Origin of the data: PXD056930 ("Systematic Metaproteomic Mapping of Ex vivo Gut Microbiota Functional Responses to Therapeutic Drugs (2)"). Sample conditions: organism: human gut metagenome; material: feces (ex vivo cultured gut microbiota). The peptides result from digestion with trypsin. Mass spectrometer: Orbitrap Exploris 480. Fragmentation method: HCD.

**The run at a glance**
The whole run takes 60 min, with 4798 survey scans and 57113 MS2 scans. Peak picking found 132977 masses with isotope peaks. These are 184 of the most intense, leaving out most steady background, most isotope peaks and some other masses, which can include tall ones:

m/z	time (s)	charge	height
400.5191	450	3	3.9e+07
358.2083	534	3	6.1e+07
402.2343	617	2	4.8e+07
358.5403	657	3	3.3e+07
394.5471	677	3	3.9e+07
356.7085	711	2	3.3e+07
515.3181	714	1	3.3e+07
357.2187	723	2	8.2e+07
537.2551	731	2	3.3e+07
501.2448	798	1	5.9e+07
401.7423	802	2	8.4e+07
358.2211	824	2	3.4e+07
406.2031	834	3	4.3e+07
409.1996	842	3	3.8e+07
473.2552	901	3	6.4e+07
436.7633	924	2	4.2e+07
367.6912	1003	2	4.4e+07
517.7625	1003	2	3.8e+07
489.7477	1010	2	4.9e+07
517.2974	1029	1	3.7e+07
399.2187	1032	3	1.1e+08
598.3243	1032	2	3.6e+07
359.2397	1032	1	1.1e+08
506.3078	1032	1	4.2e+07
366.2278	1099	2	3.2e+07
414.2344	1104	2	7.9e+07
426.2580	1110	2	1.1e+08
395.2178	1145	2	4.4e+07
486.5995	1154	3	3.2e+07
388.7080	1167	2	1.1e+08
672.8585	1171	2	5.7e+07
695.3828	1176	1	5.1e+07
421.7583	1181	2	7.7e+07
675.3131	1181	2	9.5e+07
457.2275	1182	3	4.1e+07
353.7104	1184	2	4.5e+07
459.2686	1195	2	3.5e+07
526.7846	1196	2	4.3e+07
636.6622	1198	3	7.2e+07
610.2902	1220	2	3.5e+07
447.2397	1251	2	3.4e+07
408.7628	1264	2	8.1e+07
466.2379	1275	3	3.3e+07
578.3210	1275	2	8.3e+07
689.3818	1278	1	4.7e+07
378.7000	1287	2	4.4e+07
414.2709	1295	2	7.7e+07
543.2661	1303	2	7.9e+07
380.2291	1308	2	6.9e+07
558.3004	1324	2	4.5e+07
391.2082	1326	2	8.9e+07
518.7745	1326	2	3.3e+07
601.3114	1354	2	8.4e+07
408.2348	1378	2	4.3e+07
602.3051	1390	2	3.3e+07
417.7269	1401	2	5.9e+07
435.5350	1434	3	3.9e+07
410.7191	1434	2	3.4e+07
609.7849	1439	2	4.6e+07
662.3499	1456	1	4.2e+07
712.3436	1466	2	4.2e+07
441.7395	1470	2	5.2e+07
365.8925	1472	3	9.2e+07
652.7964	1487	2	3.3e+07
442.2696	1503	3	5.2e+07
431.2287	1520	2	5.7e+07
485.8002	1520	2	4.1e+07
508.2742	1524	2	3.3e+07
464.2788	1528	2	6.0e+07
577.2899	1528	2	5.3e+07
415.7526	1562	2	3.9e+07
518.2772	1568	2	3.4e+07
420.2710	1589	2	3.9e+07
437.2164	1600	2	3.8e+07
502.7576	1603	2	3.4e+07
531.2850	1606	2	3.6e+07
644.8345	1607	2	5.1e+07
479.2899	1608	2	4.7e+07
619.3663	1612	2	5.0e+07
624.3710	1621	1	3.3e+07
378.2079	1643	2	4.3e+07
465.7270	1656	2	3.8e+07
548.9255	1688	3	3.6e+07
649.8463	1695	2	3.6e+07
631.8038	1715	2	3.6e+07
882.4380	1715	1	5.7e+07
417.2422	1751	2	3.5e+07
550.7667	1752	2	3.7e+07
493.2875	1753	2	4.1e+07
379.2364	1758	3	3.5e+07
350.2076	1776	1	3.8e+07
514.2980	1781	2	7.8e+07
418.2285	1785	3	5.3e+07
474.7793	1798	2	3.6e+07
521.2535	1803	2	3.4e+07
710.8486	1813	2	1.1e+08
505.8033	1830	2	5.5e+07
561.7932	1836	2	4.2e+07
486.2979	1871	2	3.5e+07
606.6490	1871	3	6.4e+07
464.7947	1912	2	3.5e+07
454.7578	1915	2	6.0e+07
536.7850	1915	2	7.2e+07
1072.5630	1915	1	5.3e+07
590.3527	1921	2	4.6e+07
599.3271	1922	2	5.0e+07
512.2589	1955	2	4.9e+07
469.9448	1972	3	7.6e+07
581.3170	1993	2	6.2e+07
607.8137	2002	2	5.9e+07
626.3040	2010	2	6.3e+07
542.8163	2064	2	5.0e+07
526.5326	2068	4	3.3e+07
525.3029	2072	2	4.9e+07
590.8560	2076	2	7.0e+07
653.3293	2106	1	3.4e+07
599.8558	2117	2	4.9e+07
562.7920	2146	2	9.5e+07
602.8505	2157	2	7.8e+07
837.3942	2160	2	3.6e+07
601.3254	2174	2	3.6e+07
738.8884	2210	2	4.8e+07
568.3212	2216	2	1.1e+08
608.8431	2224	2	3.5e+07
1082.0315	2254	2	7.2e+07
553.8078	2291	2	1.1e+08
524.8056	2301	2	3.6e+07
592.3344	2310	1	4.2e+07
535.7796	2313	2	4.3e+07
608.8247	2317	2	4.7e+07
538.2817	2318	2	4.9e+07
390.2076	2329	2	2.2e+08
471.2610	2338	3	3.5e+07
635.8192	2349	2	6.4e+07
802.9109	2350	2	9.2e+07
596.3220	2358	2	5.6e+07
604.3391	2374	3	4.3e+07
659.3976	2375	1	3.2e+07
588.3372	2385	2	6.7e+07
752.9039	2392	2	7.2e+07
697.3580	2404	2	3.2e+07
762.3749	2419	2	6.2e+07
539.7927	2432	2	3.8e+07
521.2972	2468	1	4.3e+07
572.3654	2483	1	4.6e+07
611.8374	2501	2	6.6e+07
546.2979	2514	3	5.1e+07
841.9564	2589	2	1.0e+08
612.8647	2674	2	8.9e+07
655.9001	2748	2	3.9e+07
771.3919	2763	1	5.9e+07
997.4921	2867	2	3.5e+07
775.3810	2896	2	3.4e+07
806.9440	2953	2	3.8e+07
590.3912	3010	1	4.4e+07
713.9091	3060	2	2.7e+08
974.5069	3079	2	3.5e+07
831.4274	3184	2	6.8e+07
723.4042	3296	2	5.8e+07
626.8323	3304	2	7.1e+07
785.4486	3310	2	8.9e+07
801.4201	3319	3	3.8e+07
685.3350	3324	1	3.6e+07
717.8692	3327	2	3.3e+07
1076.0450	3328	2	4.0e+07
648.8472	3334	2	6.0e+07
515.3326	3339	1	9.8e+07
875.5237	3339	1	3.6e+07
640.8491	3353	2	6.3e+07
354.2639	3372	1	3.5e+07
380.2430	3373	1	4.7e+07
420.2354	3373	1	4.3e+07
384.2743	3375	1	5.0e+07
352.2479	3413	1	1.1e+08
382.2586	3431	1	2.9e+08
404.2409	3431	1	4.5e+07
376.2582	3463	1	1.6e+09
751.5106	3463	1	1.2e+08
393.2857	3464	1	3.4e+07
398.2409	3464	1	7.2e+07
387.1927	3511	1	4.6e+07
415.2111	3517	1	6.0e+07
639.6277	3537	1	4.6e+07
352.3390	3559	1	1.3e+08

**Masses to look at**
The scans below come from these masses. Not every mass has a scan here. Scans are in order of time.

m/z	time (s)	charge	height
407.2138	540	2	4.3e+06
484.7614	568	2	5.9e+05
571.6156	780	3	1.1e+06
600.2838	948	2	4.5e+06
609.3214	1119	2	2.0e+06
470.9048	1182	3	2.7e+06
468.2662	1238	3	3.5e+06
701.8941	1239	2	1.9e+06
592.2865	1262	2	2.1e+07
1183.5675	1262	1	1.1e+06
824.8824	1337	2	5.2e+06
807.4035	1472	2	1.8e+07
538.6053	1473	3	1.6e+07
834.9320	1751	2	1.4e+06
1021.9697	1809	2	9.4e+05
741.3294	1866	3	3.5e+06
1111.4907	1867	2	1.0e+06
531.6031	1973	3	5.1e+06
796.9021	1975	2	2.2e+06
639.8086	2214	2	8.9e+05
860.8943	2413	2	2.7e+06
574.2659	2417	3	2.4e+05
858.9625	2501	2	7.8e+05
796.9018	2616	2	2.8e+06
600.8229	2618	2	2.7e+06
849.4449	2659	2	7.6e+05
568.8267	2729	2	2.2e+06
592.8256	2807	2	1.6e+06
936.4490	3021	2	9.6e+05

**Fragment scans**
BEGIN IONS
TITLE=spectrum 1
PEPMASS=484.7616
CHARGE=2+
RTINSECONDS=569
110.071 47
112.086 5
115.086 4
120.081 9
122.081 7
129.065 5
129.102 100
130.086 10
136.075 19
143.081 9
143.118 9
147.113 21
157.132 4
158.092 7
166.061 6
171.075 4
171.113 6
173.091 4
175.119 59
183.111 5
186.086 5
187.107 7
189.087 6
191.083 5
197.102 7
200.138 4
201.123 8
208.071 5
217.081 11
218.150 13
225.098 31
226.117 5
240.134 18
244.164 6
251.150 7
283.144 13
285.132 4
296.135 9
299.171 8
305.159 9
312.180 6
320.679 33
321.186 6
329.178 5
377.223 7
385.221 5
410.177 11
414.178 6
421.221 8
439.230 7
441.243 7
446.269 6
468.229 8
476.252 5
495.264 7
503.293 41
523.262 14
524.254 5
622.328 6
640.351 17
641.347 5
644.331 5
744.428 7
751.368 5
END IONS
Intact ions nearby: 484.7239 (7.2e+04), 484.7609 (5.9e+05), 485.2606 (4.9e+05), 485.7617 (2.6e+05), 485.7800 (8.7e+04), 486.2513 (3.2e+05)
Peptide candidates:
* SHANIVEKA (99%)
Assignments: y2 218.15 | y4 446.27 | y7 744.43 | y8++ 441.24 | b2 225.10 | b3 296.14 | b4 410.18 | b5 523.26 | b6 622.33 | b7 751.37 | y2-H2O 200.14 | y2-NH3 201.12 | y3-H2O 329.18 | a2 197.10 | a5 495.26 | p-NH3++ 476.25 | internal-ANI 299.17 | H immonium 110.07

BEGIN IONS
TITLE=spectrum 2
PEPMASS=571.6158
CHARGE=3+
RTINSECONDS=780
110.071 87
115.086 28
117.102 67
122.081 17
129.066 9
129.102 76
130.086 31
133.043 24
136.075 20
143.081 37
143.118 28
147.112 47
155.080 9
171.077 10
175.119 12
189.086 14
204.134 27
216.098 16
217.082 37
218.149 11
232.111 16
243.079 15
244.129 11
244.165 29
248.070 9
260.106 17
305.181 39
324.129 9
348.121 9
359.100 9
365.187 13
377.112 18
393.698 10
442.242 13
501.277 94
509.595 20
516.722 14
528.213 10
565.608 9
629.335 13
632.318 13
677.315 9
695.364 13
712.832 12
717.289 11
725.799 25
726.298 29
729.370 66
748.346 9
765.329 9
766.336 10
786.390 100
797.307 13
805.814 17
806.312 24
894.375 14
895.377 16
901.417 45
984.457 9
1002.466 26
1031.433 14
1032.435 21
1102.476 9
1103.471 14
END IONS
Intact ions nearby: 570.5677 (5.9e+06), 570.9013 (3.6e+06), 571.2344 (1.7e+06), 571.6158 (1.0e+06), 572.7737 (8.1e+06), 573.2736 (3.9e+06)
Peptide candidates: no reliable match

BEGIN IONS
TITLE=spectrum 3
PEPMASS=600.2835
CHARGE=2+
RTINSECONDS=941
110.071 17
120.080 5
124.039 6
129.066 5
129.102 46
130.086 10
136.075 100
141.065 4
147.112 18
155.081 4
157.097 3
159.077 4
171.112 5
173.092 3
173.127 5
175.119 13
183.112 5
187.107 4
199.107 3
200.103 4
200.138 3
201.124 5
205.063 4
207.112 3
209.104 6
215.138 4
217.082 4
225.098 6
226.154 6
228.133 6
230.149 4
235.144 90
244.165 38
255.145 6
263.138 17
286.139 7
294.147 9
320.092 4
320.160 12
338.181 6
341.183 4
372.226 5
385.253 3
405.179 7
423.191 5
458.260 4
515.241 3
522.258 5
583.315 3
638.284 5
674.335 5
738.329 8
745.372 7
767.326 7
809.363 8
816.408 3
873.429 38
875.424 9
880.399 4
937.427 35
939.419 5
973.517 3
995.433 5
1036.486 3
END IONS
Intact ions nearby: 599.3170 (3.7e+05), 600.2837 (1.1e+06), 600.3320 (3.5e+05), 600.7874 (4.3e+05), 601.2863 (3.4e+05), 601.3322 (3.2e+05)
Peptide candidates:
* YVGAASEVEM[Oxidation]K (99%)
Assignments: y1 147.11 | y2 294.15 | y3 423.19 | y4 522.26 | y6 738.33 | y7 809.36 | y8 880.40 | y9 937.43 | y10 1036.49 | b2 263.14 | b3 320.16 | y1-H2O 129.10 | y1-NH3 130.09 | y2-CH4SO 230.15 | y3-H2O 405.18 | y4-CH4SO 458.26 | y6-CH4SO 674.34 | y7-CH4SO 745.37 | y8-CH4SO 816.41 | y9-CH4SO 873.43 | a2 235.14 | internal-GA 129.07 | internal-AS-H2O 141.07 | internal-VG 157.10 | internal-AS 159.08 | internal-GAA 200.10 | internal-SE 217.08 | internal-VGA 228.13 | Y immonium 136.08

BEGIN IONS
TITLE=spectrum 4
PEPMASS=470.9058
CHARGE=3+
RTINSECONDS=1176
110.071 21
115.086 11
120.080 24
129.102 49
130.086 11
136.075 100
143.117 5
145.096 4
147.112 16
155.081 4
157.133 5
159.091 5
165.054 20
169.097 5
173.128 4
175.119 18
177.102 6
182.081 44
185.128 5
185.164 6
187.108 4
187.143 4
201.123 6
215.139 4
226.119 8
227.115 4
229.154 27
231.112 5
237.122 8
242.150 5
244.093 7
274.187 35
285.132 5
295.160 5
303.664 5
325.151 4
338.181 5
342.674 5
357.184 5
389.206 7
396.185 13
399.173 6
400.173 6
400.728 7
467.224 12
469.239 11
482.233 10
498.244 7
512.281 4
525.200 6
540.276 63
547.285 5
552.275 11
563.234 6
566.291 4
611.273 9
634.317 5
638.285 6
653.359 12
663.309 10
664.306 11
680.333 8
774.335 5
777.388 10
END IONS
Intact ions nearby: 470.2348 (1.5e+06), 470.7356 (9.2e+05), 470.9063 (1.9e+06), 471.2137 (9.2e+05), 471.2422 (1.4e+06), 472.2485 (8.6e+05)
Peptide candidates: unassigned

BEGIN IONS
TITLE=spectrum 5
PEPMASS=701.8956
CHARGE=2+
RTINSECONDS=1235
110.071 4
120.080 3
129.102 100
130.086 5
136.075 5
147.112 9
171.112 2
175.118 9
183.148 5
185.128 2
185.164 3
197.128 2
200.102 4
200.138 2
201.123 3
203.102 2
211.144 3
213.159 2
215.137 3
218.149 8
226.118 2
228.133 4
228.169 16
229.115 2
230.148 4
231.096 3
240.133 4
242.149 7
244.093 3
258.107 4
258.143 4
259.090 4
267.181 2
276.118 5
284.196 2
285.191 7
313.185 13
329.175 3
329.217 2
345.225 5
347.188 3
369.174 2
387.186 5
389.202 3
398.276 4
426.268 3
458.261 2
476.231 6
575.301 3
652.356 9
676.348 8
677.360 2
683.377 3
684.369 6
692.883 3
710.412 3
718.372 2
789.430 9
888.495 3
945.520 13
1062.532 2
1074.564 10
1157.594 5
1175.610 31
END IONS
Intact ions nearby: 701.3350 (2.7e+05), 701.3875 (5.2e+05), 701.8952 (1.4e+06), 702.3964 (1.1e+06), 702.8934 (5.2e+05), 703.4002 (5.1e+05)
Peptide candidates:
* VKTEGVITVEEAK (99%)
Assignments: y1 147.11 | y2 218.15 | y3 347.19 | y4 476.23 | y5 575.30 | y6 676.35 | y7 789.43 | y8 888.50 | y9 945.52 | y10 1074.56 | y11 1175.61 | y12++ 652.36 | b2 228.17 | b3 329.22 | b4 458.26 | y1-H2O 129.10 | y1-NH3 130.09 | y2-H2O 200.14 | y2-NH3 201.12 | y11-H2O 1157.59 | b2-NH3 211.14 | p-H2O++ 692.88 | internal-TEGV 387.19

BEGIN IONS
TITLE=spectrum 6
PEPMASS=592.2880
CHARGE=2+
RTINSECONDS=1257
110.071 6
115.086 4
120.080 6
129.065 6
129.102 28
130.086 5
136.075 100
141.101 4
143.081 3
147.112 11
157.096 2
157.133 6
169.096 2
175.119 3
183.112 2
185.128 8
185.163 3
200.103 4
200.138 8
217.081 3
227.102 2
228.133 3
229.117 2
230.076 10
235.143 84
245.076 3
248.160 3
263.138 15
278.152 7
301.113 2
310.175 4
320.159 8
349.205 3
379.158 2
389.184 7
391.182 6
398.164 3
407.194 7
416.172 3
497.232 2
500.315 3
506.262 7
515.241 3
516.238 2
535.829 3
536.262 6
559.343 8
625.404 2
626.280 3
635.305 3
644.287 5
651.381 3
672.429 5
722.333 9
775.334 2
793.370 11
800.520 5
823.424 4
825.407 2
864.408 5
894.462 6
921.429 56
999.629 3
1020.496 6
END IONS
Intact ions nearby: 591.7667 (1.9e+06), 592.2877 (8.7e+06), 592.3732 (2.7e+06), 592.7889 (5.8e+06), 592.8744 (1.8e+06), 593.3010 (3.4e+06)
Against scan 3, this peptide measures about 15.99 Da lighter. The peaks in common include scan 3's b2, b3 and y1. Shifted by that mass: that scan's y2 to 278.15, y3 to 407.19, y4 to 506.26, y6 to 722.33, y7 to 793.37.
Peptide candidates:
* YVGAASEVEMK (99%)
Assignments: y1 147.11 | y2 278.15 | y3 407.19 | y4 506.26 | y5 635.31 | y6 722.33 | y7 793.37 | y8 864.41 | y9 921.43 | y10 1020.50 | b2 263.14 | b3 320.16 | y1-H2O 129.10 | y1-NH3 130.09 | y3-H2O 389.18 | a2 235.14 | internal-AA-CO 115.09 | internal-GA 129.07 | internal-AA 143.08 | internal-VG 157.10 | internal-GAA 200.10 | internal-SE 217.08 | internal-VGA 228.13 | internal-EV 229.12 | Y immonium 136.08

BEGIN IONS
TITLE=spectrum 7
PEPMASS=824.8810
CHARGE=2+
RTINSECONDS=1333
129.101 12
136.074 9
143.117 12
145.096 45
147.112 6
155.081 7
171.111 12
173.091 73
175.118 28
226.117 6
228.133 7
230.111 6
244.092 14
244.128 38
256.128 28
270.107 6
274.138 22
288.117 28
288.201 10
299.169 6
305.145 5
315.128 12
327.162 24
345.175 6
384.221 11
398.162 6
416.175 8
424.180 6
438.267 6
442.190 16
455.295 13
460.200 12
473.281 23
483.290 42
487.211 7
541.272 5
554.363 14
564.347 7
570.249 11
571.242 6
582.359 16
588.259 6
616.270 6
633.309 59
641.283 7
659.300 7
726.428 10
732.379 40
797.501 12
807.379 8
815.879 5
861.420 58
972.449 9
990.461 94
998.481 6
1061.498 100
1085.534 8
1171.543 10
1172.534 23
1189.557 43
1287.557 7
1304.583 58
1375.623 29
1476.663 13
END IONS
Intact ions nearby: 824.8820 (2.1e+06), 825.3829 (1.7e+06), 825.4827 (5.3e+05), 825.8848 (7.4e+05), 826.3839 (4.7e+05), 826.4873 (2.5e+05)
Peptide candidates:
* TATADQAEEVC[Carbamidomethyl]GQIR (99%)
Assignments: y1 175.12 | y2 288.20 | y4 473.28 | y5 633.31 | y6 732.38 | y7 861.42 | y8 990.46 | y9 1061.50 | y10 1189.56 | y11 1304.58 | y12 1375.62 | y13 1476.66 | b2 173.09 | b3 274.14 | b4 345.18 | b5 460.20 | b6 588.26 | b7 659.30 | y8-H2O 972.45 | y10-H2O 1171.54 | y10-NH3 1172.53 | y11-NH3 1287.56 | b2-H2O 155.08 | b3-H2O 256.13 | b4-H2O 327.16 | b5-H2O 442.19 | b6-H2O 570.25 | b7-H2O 641.28 | a2 145.10 | p-H2O++ 815.88 | internal-ATA-H2O 226.12 | internal-DQ 244.09 | internal-ATA 244.13 | internal-TAD-H2O 270.11 | internal-TAD 288.12 | internal-GQI 299.17 | internal-ADQ 315.13 | internal-TADQ 416.18

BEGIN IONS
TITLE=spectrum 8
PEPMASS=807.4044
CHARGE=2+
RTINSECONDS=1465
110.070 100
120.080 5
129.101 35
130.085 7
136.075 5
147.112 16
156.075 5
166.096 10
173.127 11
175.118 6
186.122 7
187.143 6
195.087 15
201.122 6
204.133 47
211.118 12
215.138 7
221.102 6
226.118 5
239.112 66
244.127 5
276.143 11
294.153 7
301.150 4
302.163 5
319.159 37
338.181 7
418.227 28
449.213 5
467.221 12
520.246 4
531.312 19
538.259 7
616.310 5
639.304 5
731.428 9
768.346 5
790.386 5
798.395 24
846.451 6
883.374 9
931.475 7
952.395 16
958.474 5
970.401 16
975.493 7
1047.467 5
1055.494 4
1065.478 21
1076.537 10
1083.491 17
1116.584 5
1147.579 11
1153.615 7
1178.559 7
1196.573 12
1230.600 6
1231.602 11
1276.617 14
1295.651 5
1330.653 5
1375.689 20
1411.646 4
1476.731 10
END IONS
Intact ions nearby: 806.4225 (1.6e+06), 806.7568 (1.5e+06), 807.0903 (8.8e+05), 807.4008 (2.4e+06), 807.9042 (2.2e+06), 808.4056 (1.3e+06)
Peptide candidates:
* HTVEATEDSIIVDGK (99%)
Assignments: y1 147.11 | y2 204.13 | y3 319.16 | y4 418.23 | y5 531.31 | y7 731.43 | y8 846.45 | y9 975.49 | y10 1076.54 | y11 1147.58 | y12 1276.62 | y13 1375.69 | y14 1476.73 | b2 239.11 | b3 338.18 | b4 467.22 | b5 538.26 | b6 639.30 | b7 768.35 | b8 883.37 | b9 970.40 | b10 1083.49 | b11 1196.57 | b12 1295.65 | y1-H2O 129.10 | y1-NH3 130.09 | y2-H2O 186.12 | y3-H2O 301.15 | y9-NH3 958.47 | b2-H2O 221.10 | b4-H2O 449.21 | b5-H2O 520.25 | b9-H2O 952.40 | b10-H2O 1065.48 | b11-H2O 1178.56 | a2 211.12 | a10 1055.49 | p-H2O++ 798.40 | internal-TV-CO 173.13 | internal-TV 201.12 | H immonium 110.07

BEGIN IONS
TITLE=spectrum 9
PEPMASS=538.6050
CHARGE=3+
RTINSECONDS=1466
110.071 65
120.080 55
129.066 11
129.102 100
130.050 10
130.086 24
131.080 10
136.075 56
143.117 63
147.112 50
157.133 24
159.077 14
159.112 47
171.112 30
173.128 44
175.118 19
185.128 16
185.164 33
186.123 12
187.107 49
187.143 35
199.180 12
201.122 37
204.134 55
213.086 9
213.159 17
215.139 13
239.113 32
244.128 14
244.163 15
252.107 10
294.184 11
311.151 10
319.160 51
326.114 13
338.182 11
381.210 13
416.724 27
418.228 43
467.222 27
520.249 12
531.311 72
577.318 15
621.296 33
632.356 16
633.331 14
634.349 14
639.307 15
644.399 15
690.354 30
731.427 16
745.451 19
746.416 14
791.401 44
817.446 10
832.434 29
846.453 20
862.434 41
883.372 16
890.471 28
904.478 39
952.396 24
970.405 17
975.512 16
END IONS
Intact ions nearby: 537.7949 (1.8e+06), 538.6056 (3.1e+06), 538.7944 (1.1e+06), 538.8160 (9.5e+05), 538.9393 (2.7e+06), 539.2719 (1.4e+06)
The same neutral mass as scan 8, in a different charge state and at about the same time. Recurring here: that scan's b9, y1, y2, y3, y4, y5, y7 and y8.
Peptide candidates:
* HTVEATEDSIIVDGK (99%)
Assignments: y1 147.11 | y2 204.13 | y3 319.16 | y4 418.23 | y5 531.31 | y6 644.40 | y7 731.43 | y8 846.45 | b2 239.11 | b3 338.18 | b4 467.22 | b6 639.31 | b8 883.37 | b9 970.41 | y1-H2O 129.10 | y1-NH3 130.09 | y2-H2O 186.12 | y2-NH3 187.11 | b5-H2O 520.25 | b6-H2O 621.30 | b6-H2O++ 311.15 | b9-H2O 952.40 | H immonium 110.07

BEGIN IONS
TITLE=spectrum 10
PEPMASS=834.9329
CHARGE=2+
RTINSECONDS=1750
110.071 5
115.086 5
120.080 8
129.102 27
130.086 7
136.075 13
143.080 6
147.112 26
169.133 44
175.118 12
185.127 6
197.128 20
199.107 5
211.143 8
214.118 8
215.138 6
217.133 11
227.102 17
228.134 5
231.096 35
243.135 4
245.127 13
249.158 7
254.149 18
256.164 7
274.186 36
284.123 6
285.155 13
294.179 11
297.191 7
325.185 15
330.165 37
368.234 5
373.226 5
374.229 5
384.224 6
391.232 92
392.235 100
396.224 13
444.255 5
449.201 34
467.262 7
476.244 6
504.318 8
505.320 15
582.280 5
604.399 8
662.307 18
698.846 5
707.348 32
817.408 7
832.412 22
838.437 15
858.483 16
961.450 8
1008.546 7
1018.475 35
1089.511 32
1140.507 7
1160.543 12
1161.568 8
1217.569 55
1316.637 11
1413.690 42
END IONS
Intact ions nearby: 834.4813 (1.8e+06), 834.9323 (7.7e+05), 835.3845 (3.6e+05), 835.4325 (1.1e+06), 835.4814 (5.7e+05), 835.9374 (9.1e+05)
Peptide candidates:
* AAIPVGAAGEGIGESDVR (99%)
Assignments: y1 175.12 | y2 274.19 | y4 476.24 | y6 662.31 | y8 832.41 | y9 961.45 | y10 1018.48 | y11 1089.51 | y12 1160.54 | y13 1217.57 | y14 1316.64 | y15 1413.69 | y15++ 707.35 | b2 143.08 | b3 256.16 | a2 115.09 | internal-VGA 228.13 | internal-PVG 254.15 | internal-PVGA 325.19 | internal-PVGAA 396.22

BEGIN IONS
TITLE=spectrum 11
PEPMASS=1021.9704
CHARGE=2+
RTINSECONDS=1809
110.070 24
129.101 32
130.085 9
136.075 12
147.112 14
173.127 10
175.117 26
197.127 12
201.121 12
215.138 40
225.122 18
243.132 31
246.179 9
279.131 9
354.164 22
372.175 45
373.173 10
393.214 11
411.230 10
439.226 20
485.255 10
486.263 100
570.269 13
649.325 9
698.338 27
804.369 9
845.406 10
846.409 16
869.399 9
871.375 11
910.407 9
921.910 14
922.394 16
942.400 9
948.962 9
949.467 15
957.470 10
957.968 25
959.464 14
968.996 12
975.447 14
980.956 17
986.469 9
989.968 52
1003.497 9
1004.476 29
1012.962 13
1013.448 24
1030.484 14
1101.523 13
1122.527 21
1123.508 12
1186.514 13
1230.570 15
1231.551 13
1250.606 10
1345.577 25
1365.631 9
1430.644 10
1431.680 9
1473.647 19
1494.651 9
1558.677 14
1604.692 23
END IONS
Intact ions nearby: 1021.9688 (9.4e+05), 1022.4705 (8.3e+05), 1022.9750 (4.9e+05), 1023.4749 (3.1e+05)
Peptide candidates:
* TVTHMQDEAANFPDPVDR (99%)
Assignments: y1 175.12 | y4 486.26 | y7 845.41 | y8 959.46 | y9 1030.48 | y10 1101.52 | y11 1230.57 | y13 1473.65 | y14 1604.69 | y15++ 871.38 | y16++ 921.91 | b2 201.12 | b4 439.23 | b5 570.27 | b6 698.34 | b8 942.40 | b9 1013.45 | b12 1345.58 | a2 173.13 | a4 411.23 | p-H2O++ 1012.96 | H immonium 110.07

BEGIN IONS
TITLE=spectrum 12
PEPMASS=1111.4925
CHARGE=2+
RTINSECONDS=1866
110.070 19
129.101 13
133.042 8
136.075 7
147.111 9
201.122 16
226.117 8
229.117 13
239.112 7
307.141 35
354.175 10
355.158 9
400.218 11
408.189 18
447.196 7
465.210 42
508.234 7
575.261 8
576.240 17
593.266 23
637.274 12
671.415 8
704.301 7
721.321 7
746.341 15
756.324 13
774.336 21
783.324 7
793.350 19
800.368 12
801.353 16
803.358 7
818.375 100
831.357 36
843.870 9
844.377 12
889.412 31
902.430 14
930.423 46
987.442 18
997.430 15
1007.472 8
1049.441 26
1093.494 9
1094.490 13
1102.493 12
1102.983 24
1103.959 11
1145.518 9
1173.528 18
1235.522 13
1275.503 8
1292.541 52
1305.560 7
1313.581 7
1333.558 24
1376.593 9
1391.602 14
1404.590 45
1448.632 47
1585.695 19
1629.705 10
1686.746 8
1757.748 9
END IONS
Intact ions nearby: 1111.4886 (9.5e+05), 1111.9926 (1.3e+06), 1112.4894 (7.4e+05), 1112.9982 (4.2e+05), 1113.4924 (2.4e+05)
Peptide candidates:
* DISGYTHGVGWC[Carbamidomethyl]APQQGTC[Carbamidomethyl]K (99%)
Assignments: y1 147.11 | y2 307.14 | y3 408.19 | y4 465.21 | y5 593.27 | y6 721.32 | y7 818.38 | y8 889.41 | y9 1049.44 | y10 1235.52 | y11 1292.54 | y12 1391.60 | y13 1448.63 | y14 1585.70 | y14++ 793.35 | y15 1686.75 | y15++ 843.87 | y18++ 997.43 | b2 229.12 | b6 637.27 | b7 774.34 | b8 831.36 | b9 930.42 | b10 987.44 | b11 1173.53 | b12 1333.56 | b13 1404.59 | b15 1629.71 | b16 1757.75 | y1-H2O 129.10 | y4-H2O 447.20 | y5-H2O 575.26 | y5-NH3 576.24 | y6-NH3 704.30 | y7-H2O 800.37 | y7-NH3 801.35 | y11-NH3 1275.50 | b4-H2O 355.16 | b7-H2O 756.32 | a2 201.12 | a7 746.34 | a8 803.36 | a9 902.43 | a12 1305.56 | a13 1376.59 | internal-PQ 226.12 | internal-TH 239.11 | internal-PQQ 354.18 | H immonium 110.07 | C(cam) immonium 133.04 | Y immonium 136.08 | y15++ isotope 844.38

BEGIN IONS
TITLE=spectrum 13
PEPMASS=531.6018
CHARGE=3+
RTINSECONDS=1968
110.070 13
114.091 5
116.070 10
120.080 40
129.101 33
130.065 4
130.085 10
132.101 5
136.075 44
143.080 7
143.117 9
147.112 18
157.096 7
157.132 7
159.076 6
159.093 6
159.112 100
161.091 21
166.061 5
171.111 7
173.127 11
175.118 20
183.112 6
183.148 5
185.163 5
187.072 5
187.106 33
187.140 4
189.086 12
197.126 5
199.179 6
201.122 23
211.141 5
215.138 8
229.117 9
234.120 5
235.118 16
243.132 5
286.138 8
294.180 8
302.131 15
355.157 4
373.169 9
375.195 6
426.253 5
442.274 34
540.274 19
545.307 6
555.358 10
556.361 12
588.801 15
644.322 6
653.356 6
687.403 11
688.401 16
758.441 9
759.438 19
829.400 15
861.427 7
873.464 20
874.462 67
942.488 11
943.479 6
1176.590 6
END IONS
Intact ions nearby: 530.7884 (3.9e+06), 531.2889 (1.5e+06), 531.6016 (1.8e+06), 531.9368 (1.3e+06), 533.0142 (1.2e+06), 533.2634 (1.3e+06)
Peptide candidates:
* TSVEPHIGEVSYFK (99%)
Assignments: y1 147.11 | y2 294.18 | y7 829.40 | y8 942.49 | y9++ 540.27 | y10 1176.59 | y10++ 588.80 | b2 189.09 | y1-H2O 129.10 | y1-NH3 130.09 | y11-H2O++ 644.32 | a2 161.09 | internal-GEV 286.14 | internal-GEVS 373.17 | H immonium 110.07 | F immonium 120.08 | Y immonium 136.08

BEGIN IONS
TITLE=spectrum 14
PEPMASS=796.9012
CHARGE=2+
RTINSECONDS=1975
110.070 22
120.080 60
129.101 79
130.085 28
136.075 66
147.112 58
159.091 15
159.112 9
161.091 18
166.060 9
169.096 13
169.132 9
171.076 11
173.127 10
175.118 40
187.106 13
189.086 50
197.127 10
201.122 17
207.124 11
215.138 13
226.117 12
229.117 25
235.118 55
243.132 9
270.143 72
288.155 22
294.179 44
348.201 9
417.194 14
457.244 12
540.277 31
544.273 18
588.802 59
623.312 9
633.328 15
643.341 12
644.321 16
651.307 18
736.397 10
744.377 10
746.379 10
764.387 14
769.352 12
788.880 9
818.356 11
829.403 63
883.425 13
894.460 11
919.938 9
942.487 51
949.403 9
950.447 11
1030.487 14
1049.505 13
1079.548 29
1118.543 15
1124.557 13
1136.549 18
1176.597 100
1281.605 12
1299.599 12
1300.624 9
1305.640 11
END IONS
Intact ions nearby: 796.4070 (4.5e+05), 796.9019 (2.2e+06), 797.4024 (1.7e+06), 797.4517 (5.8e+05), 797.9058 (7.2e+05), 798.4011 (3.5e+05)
Same neutral mass as scan 13, in a different charge state and at about the same time. Shared peaks include scan 13's b2, y1, y2, y7, y8, y9++, y10 and y10++.
Peptide candidates:
* TSVEPHIGEVSYFK (99%)
Assignments: y1 147.11 | y2 294.18 | y3 457.24 | y4 544.27 | y5 643.34 | y7 829.40 | y8 942.49 | y9 1079.55 | y9++ 540.28 | y10 1176.60 | y10++ 588.80 | y11 1305.64 | y13++ 746.38 | b2 189.09 | b3 288.16 | b4 417.19 | b6 651.31 | b7 764.39 | b9 950.45 | b11 1136.55 | y1-H2O 129.10 | y1-NH3 130.09 | y11-H2O++ 644.32 | b2-H2O 171.08 | b3-H2O 270.14 | b11-H2O 1118.54 | b12-H2O 1281.61 | a2 161.09 | a6 623.31 | a7 736.40 | internal-SV-CO 159.11 | internal-SV-H2O 169.10 | internal-SV 187.11 | internal-VE-CO 201.12 | internal-PH-CO 207.12 | internal-VE 229.12 | internal-PH 235.12 | internal-PHI 348.20 | internal-PHIGEV 633.33 | H immonium 110.07 | F immonium 120.08 | Y immonium 136.08

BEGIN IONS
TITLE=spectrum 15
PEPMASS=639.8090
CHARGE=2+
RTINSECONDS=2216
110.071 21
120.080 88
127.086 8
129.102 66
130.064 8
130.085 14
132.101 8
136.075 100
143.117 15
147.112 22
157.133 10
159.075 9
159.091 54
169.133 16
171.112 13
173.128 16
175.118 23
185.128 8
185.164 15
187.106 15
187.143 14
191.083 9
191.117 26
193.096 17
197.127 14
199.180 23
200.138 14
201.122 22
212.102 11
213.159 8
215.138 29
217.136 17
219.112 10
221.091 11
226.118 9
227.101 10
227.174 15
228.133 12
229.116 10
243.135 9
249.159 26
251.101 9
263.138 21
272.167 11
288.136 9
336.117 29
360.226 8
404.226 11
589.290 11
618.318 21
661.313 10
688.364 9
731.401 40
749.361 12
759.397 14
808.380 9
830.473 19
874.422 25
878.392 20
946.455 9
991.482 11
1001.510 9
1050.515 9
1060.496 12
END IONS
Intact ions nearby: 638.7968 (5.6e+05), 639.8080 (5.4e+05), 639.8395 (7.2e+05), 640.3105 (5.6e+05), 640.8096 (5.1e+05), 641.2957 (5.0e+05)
Peptide candidates:
* VGMIEMDLASGR (75%)
Assignments: y1 175.12 | y6 618.32 | y7 749.36 | y8 878.39 | y9 991.48 | b3 288.14 | a2 129.10

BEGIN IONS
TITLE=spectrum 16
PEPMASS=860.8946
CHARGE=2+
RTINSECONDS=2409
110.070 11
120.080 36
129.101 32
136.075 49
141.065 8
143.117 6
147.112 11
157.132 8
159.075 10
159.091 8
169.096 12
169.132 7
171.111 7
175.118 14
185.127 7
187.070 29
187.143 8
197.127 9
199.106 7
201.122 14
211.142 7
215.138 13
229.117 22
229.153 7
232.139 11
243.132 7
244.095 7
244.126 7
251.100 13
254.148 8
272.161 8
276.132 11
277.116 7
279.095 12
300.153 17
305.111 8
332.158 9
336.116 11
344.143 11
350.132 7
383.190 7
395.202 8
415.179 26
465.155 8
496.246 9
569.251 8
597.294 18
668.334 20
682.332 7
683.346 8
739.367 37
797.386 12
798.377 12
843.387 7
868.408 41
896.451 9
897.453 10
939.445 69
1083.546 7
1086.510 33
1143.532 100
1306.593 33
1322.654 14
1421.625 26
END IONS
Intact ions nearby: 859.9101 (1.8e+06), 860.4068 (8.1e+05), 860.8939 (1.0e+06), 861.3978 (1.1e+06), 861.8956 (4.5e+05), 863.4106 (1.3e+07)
Peptide candidates:
* ADIDYGFAEAATTYGR (99%)
Assignments: y1 175.12 | y2 232.14 | y3 395.20 | y4 496.25 | y5 597.29 | y6 668.33 | y7 739.37 | y8 868.41 | y9 939.45 | y10 1086.51 | y11 1143.53 | y12 1306.59 | y13 1421.63 | b2 187.07 | b3 300.15 | b4 415.18 | a2 159.08 | a3 272.16 | internal-DI-CO 201.12 | internal-DI 229.12 | internal-AAT 244.13 | internal-DY-CO 251.10 | internal-GFA 276.13 | internal-DY 279.10 | internal-DYG 336.12 | internal-DID 344.14 | F immonium 120.08 | Y immonium 136.08

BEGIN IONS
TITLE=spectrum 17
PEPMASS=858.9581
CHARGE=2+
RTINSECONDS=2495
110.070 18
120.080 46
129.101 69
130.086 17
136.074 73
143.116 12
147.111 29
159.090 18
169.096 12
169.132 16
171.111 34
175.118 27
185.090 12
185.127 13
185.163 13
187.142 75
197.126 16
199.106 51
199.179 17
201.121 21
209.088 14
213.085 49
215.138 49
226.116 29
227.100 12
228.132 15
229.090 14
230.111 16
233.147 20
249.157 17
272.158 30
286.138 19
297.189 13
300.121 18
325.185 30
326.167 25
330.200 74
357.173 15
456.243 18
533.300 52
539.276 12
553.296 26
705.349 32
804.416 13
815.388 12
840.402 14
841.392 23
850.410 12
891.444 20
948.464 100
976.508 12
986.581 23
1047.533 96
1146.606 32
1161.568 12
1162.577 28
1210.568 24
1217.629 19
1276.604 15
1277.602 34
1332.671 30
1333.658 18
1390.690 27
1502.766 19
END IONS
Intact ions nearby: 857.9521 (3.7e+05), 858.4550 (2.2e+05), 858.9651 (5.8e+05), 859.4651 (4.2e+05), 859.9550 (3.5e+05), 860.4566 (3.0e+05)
Peptide candidates:
* TIGLDAVVGSVGN[Deamidated]GSTLR (98%)
Assignments: y1 175.12 | y5 533.30 | y7 705.35 | y8 804.42 | y9 891.44 | y10 948.46 | y11 1047.53 | y12 1146.61 | y13 1217.63 | y14 1332.67 | y16 1502.77 | b2 215.14 | b3 272.16 | b2-H2O 197.13 | b6-H2O 553.30 | a2 187.14 | internal-GLD 286.14 | internal-GLDA 357.17

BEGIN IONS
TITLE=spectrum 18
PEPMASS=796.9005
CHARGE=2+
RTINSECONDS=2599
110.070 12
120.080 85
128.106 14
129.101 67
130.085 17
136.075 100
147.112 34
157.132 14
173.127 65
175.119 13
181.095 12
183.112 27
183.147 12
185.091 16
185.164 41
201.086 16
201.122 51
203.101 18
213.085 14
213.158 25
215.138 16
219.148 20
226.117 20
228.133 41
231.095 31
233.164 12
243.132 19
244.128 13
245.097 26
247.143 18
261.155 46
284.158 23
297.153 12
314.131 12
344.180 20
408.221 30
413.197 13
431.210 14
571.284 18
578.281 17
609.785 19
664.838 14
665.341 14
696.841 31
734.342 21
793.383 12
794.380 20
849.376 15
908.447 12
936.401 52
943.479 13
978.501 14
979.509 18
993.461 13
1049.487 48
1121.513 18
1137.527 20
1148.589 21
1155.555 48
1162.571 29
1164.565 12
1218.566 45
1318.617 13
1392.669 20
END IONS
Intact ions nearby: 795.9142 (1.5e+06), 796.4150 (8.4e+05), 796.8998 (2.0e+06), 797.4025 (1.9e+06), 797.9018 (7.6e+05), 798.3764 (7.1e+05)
Peptide candidates:
* VTTELLSDYYFNK (99%)
Assignments: y1 147.11 | y2 261.16 | y3 408.22 | y4 571.28 | y5 734.34 | y6 849.38 | y7 936.40 | y8 1049.49 | y9 1162.57 | y11 1392.67 | y11++ 696.84 | b2 201.12 | b4 431.21 | y1-H2O 129.10 | y1-NH3 130.09 | y2-NH3 244.13 | b2-H2O 183.11 | b3-H2O 284.16 | b4-H2O 413.20 | a2 173.13 | internal-TT-H2O 185.09 | internal-TT 203.10 | internal-TE-H2O 213.09 | internal-EL-CO 215.14 | internal-TE 231.10 | internal-EL 243.13 | internal-TEL 344.18 | F immonium 120.08 | Y immonium 136.08

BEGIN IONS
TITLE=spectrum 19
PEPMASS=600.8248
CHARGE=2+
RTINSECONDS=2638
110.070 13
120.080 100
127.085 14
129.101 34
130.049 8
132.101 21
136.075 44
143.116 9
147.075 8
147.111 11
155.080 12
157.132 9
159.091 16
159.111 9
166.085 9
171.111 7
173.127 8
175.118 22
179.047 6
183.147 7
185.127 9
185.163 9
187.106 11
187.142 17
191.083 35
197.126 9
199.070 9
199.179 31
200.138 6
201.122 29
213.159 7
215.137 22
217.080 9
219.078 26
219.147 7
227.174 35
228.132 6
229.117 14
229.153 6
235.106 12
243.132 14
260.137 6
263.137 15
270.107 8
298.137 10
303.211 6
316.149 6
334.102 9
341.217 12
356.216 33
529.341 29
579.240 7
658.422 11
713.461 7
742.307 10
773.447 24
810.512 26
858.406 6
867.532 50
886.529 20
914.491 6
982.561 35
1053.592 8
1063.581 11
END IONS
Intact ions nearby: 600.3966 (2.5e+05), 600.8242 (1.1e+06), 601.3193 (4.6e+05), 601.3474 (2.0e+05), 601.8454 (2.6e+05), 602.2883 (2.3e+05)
Peptide candidates:
* M[Oxidation]ADGPLAGLLAR (99%)
Assignments: y1 175.12 | y5 529.34 | y7 713.46 | y8 810.51 | y9 867.53 | y10 982.56 | y11 1053.59 | b2 219.08 | b3 334.10 | b2-CH4SO 155.08 | b3-CH4SO 270.11 | a2 191.08

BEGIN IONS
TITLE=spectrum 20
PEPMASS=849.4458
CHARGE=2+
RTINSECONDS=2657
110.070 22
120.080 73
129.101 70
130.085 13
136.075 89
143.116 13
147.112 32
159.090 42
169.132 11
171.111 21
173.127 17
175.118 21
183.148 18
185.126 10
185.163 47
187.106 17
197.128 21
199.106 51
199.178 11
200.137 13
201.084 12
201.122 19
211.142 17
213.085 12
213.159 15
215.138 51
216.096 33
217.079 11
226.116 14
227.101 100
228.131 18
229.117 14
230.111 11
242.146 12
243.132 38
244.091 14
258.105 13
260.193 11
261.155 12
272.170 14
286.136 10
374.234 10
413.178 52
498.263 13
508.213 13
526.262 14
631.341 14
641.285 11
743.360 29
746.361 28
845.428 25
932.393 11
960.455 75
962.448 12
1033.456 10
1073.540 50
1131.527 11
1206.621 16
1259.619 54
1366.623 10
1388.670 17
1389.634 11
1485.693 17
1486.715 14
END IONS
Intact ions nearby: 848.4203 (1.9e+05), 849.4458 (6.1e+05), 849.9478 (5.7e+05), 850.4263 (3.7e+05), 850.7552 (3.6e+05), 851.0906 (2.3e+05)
Peptide candidates:
* LVPEWIDVDQENLK (99%)
Assignments: y1 147.11 | y2 260.19 | y3 374.23 | y5 631.34 | y6 746.36 | y7 845.43 | y8 960.46 | y9 1073.54 | y10 1259.62 | y11 1388.67 | y12 1485.69 | y12++ 743.36 | b2 213.16 | y1-H2O 129.10 | y1-NH3 130.09 | a2 185.16 | internal-PEW 413.18 | internal-PEWI 526.26 | internal-PEWID 641.29 | W immonium 159.09

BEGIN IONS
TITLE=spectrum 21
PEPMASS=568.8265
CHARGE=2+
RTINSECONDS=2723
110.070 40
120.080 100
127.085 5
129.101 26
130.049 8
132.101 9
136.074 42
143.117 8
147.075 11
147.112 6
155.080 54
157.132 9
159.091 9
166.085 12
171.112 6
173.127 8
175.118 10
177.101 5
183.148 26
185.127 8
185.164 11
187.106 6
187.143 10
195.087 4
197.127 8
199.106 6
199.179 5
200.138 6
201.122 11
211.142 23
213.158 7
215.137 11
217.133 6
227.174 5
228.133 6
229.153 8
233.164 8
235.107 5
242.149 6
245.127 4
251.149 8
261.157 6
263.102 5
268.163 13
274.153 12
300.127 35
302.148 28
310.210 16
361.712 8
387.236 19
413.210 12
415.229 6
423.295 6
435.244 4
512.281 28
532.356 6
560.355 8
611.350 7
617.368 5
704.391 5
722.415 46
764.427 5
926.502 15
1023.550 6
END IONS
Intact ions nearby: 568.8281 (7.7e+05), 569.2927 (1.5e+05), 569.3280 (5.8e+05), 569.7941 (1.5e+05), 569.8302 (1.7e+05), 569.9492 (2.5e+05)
Peptide candidates:
* LPGFPIVLHGS (99%)
Assignments: y3 300.13 | y4 413.21 | y7 722.42 | y7++ 361.71 | y8++ 435.24 | y9 926.50 | y10 1023.55 | b2 211.14 | b3 268.16 | b4 415.23 | b5 512.28 | a2 183.15 | a4 387.24 | internal-PG-CO 127.09 | internal-PG 155.08 | internal-IV-CO 185.16 | internal-HG 195.09 | internal-IV 213.16 | internal-FP-CO 217.13 | internal-FP 245.13 | internal-LH 251.15 | internal-PGF 302.15 | internal-PIV 310.21 | internal-PIVL 423.30 | internal-PIVLH 560.36 | internal-PGFPIV 611.35 | internal-PIVLHG 617.37 | H immonium 110.07 | F immonium 120.08

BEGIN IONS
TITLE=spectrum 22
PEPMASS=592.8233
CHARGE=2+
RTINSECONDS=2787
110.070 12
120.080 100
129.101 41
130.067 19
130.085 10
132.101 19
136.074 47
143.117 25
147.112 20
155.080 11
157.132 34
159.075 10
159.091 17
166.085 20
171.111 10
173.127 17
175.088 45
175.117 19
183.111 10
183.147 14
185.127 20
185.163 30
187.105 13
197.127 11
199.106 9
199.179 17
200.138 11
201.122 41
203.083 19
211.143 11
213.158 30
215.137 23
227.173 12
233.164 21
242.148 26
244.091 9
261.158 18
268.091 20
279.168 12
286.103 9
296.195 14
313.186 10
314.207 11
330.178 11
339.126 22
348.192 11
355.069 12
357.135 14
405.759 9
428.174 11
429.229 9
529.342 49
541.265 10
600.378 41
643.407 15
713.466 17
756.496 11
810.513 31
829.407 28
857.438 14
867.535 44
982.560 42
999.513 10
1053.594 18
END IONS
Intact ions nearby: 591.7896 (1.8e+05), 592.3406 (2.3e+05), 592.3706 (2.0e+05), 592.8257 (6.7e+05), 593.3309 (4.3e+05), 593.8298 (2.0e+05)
Compared with scan 19, this peptide measures about 16.00 Da lighter. Shared peaks include scan 19's y1, y5, y7, y8, y9, y10 and y11.
Peptide candidates:
* MADGPLAGLLAR (99%)
Assignments: y1 175.12 | y5 529.34 | y6 600.38 | y7 713.47 | y8 810.51 | y8++ 405.76 | y9 867.54 | y10 982.56 | y11 1053.59 | b2 203.08 | a2 175.09 | internal-LAG 242.15 | internal-ADG 244.09

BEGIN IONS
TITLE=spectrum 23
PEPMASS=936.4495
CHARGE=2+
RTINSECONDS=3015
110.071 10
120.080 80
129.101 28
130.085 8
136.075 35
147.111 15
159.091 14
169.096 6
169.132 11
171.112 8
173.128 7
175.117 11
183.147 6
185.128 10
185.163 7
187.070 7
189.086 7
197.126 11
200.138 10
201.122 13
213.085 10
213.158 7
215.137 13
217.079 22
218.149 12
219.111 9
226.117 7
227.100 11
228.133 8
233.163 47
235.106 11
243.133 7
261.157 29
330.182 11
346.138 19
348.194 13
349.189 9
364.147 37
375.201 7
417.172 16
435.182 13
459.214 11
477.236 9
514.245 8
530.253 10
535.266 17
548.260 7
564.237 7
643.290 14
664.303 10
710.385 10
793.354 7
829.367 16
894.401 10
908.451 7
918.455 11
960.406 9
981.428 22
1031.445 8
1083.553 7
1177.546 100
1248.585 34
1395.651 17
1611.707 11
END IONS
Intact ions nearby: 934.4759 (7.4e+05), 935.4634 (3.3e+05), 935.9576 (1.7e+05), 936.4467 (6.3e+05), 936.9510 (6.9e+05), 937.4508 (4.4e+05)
Peptide candidates:
* LFSEFAPVSTEEWMAK (99%)
Assignments: y1 147.11 | y2 218.15 | y3 349.19 | y4 535.27 | y5 664.30 | y6 793.35 | y7 894.40 | y8 981.43 | y10 1177.55 | y11 1248.59 | y12 1395.65 | y14 1611.71 | b2 261.16 | b3 348.19 | b4 477.24 | y1-H2O 129.10 | y1-NH3 130.09 | y2-H2O 200.14 | y2-NH3 201.12 | b3-H2O 330.18 | b4-H2O 459.21 | a2 233.16 | internal-AP 169.10 | internal-PV-CO 169.13 | internal-ST 189.09 | internal-PV 197.13 | internal-SE 217.08 | internal-FA 219.11 | internal-FS 235.11 | internal-FSE-H2O 346.14 | internal-FSE 364.15 | internal-SEFA 435.18 | internal-PVSTE 514.25 | internal-PVSTEE 643.29 | F immonium 120.08 | W immonium 159.09

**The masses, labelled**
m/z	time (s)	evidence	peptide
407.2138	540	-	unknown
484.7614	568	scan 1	SHANIVEKA
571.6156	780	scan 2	unknown
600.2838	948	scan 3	YVGAASEVEM[Oxidation]K
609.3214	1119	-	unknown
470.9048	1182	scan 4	unknown
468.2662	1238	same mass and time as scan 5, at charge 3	VKTEGVITVEEAK
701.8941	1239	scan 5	VKTEGVITVEEAK
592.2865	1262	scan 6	YVGAASEVEMK
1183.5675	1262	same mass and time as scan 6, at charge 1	YVGAASEVEMK
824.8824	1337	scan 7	TATADQAEEVC[Carbamidomethyl]GQIR
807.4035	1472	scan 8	HTVEATEDSIIVDGK
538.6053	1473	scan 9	HTVEATEDSIIVDGK
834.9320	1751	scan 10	AAIPVGAAGEGIGESDVR
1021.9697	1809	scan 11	TVTHMQDEAANFPDPVDR
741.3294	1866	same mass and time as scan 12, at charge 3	DISGYTHGVGWC[Carbamidomethyl]APQQGTC[Carbamidomethyl]K
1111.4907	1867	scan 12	DISGYTHGVGWC[Carbamidomethyl]APQQGTC[Carbamidomethyl]K
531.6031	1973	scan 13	TSVEPHIGEVSYFK
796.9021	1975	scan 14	TSVEPHIGEVSYFK
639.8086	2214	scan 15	VGMIEMDLASGR (uncertain)
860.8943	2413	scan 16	ADIDYGFAEAATTYGR
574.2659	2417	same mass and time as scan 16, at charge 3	ADIDYGFAEAATTYGR
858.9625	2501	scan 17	TIGLDAVVGSVGN[Deamidated]GSTLR
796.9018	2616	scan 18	VTTELLSDYYFNK
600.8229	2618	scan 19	M[Oxidation]ADGPLAGLLAR
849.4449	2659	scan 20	LVPEWIDVDQENLK
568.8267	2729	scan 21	LPGFPIVLHGS
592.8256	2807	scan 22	MADGPLAGLLAR
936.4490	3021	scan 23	LFSEFAPVSTEEWMAK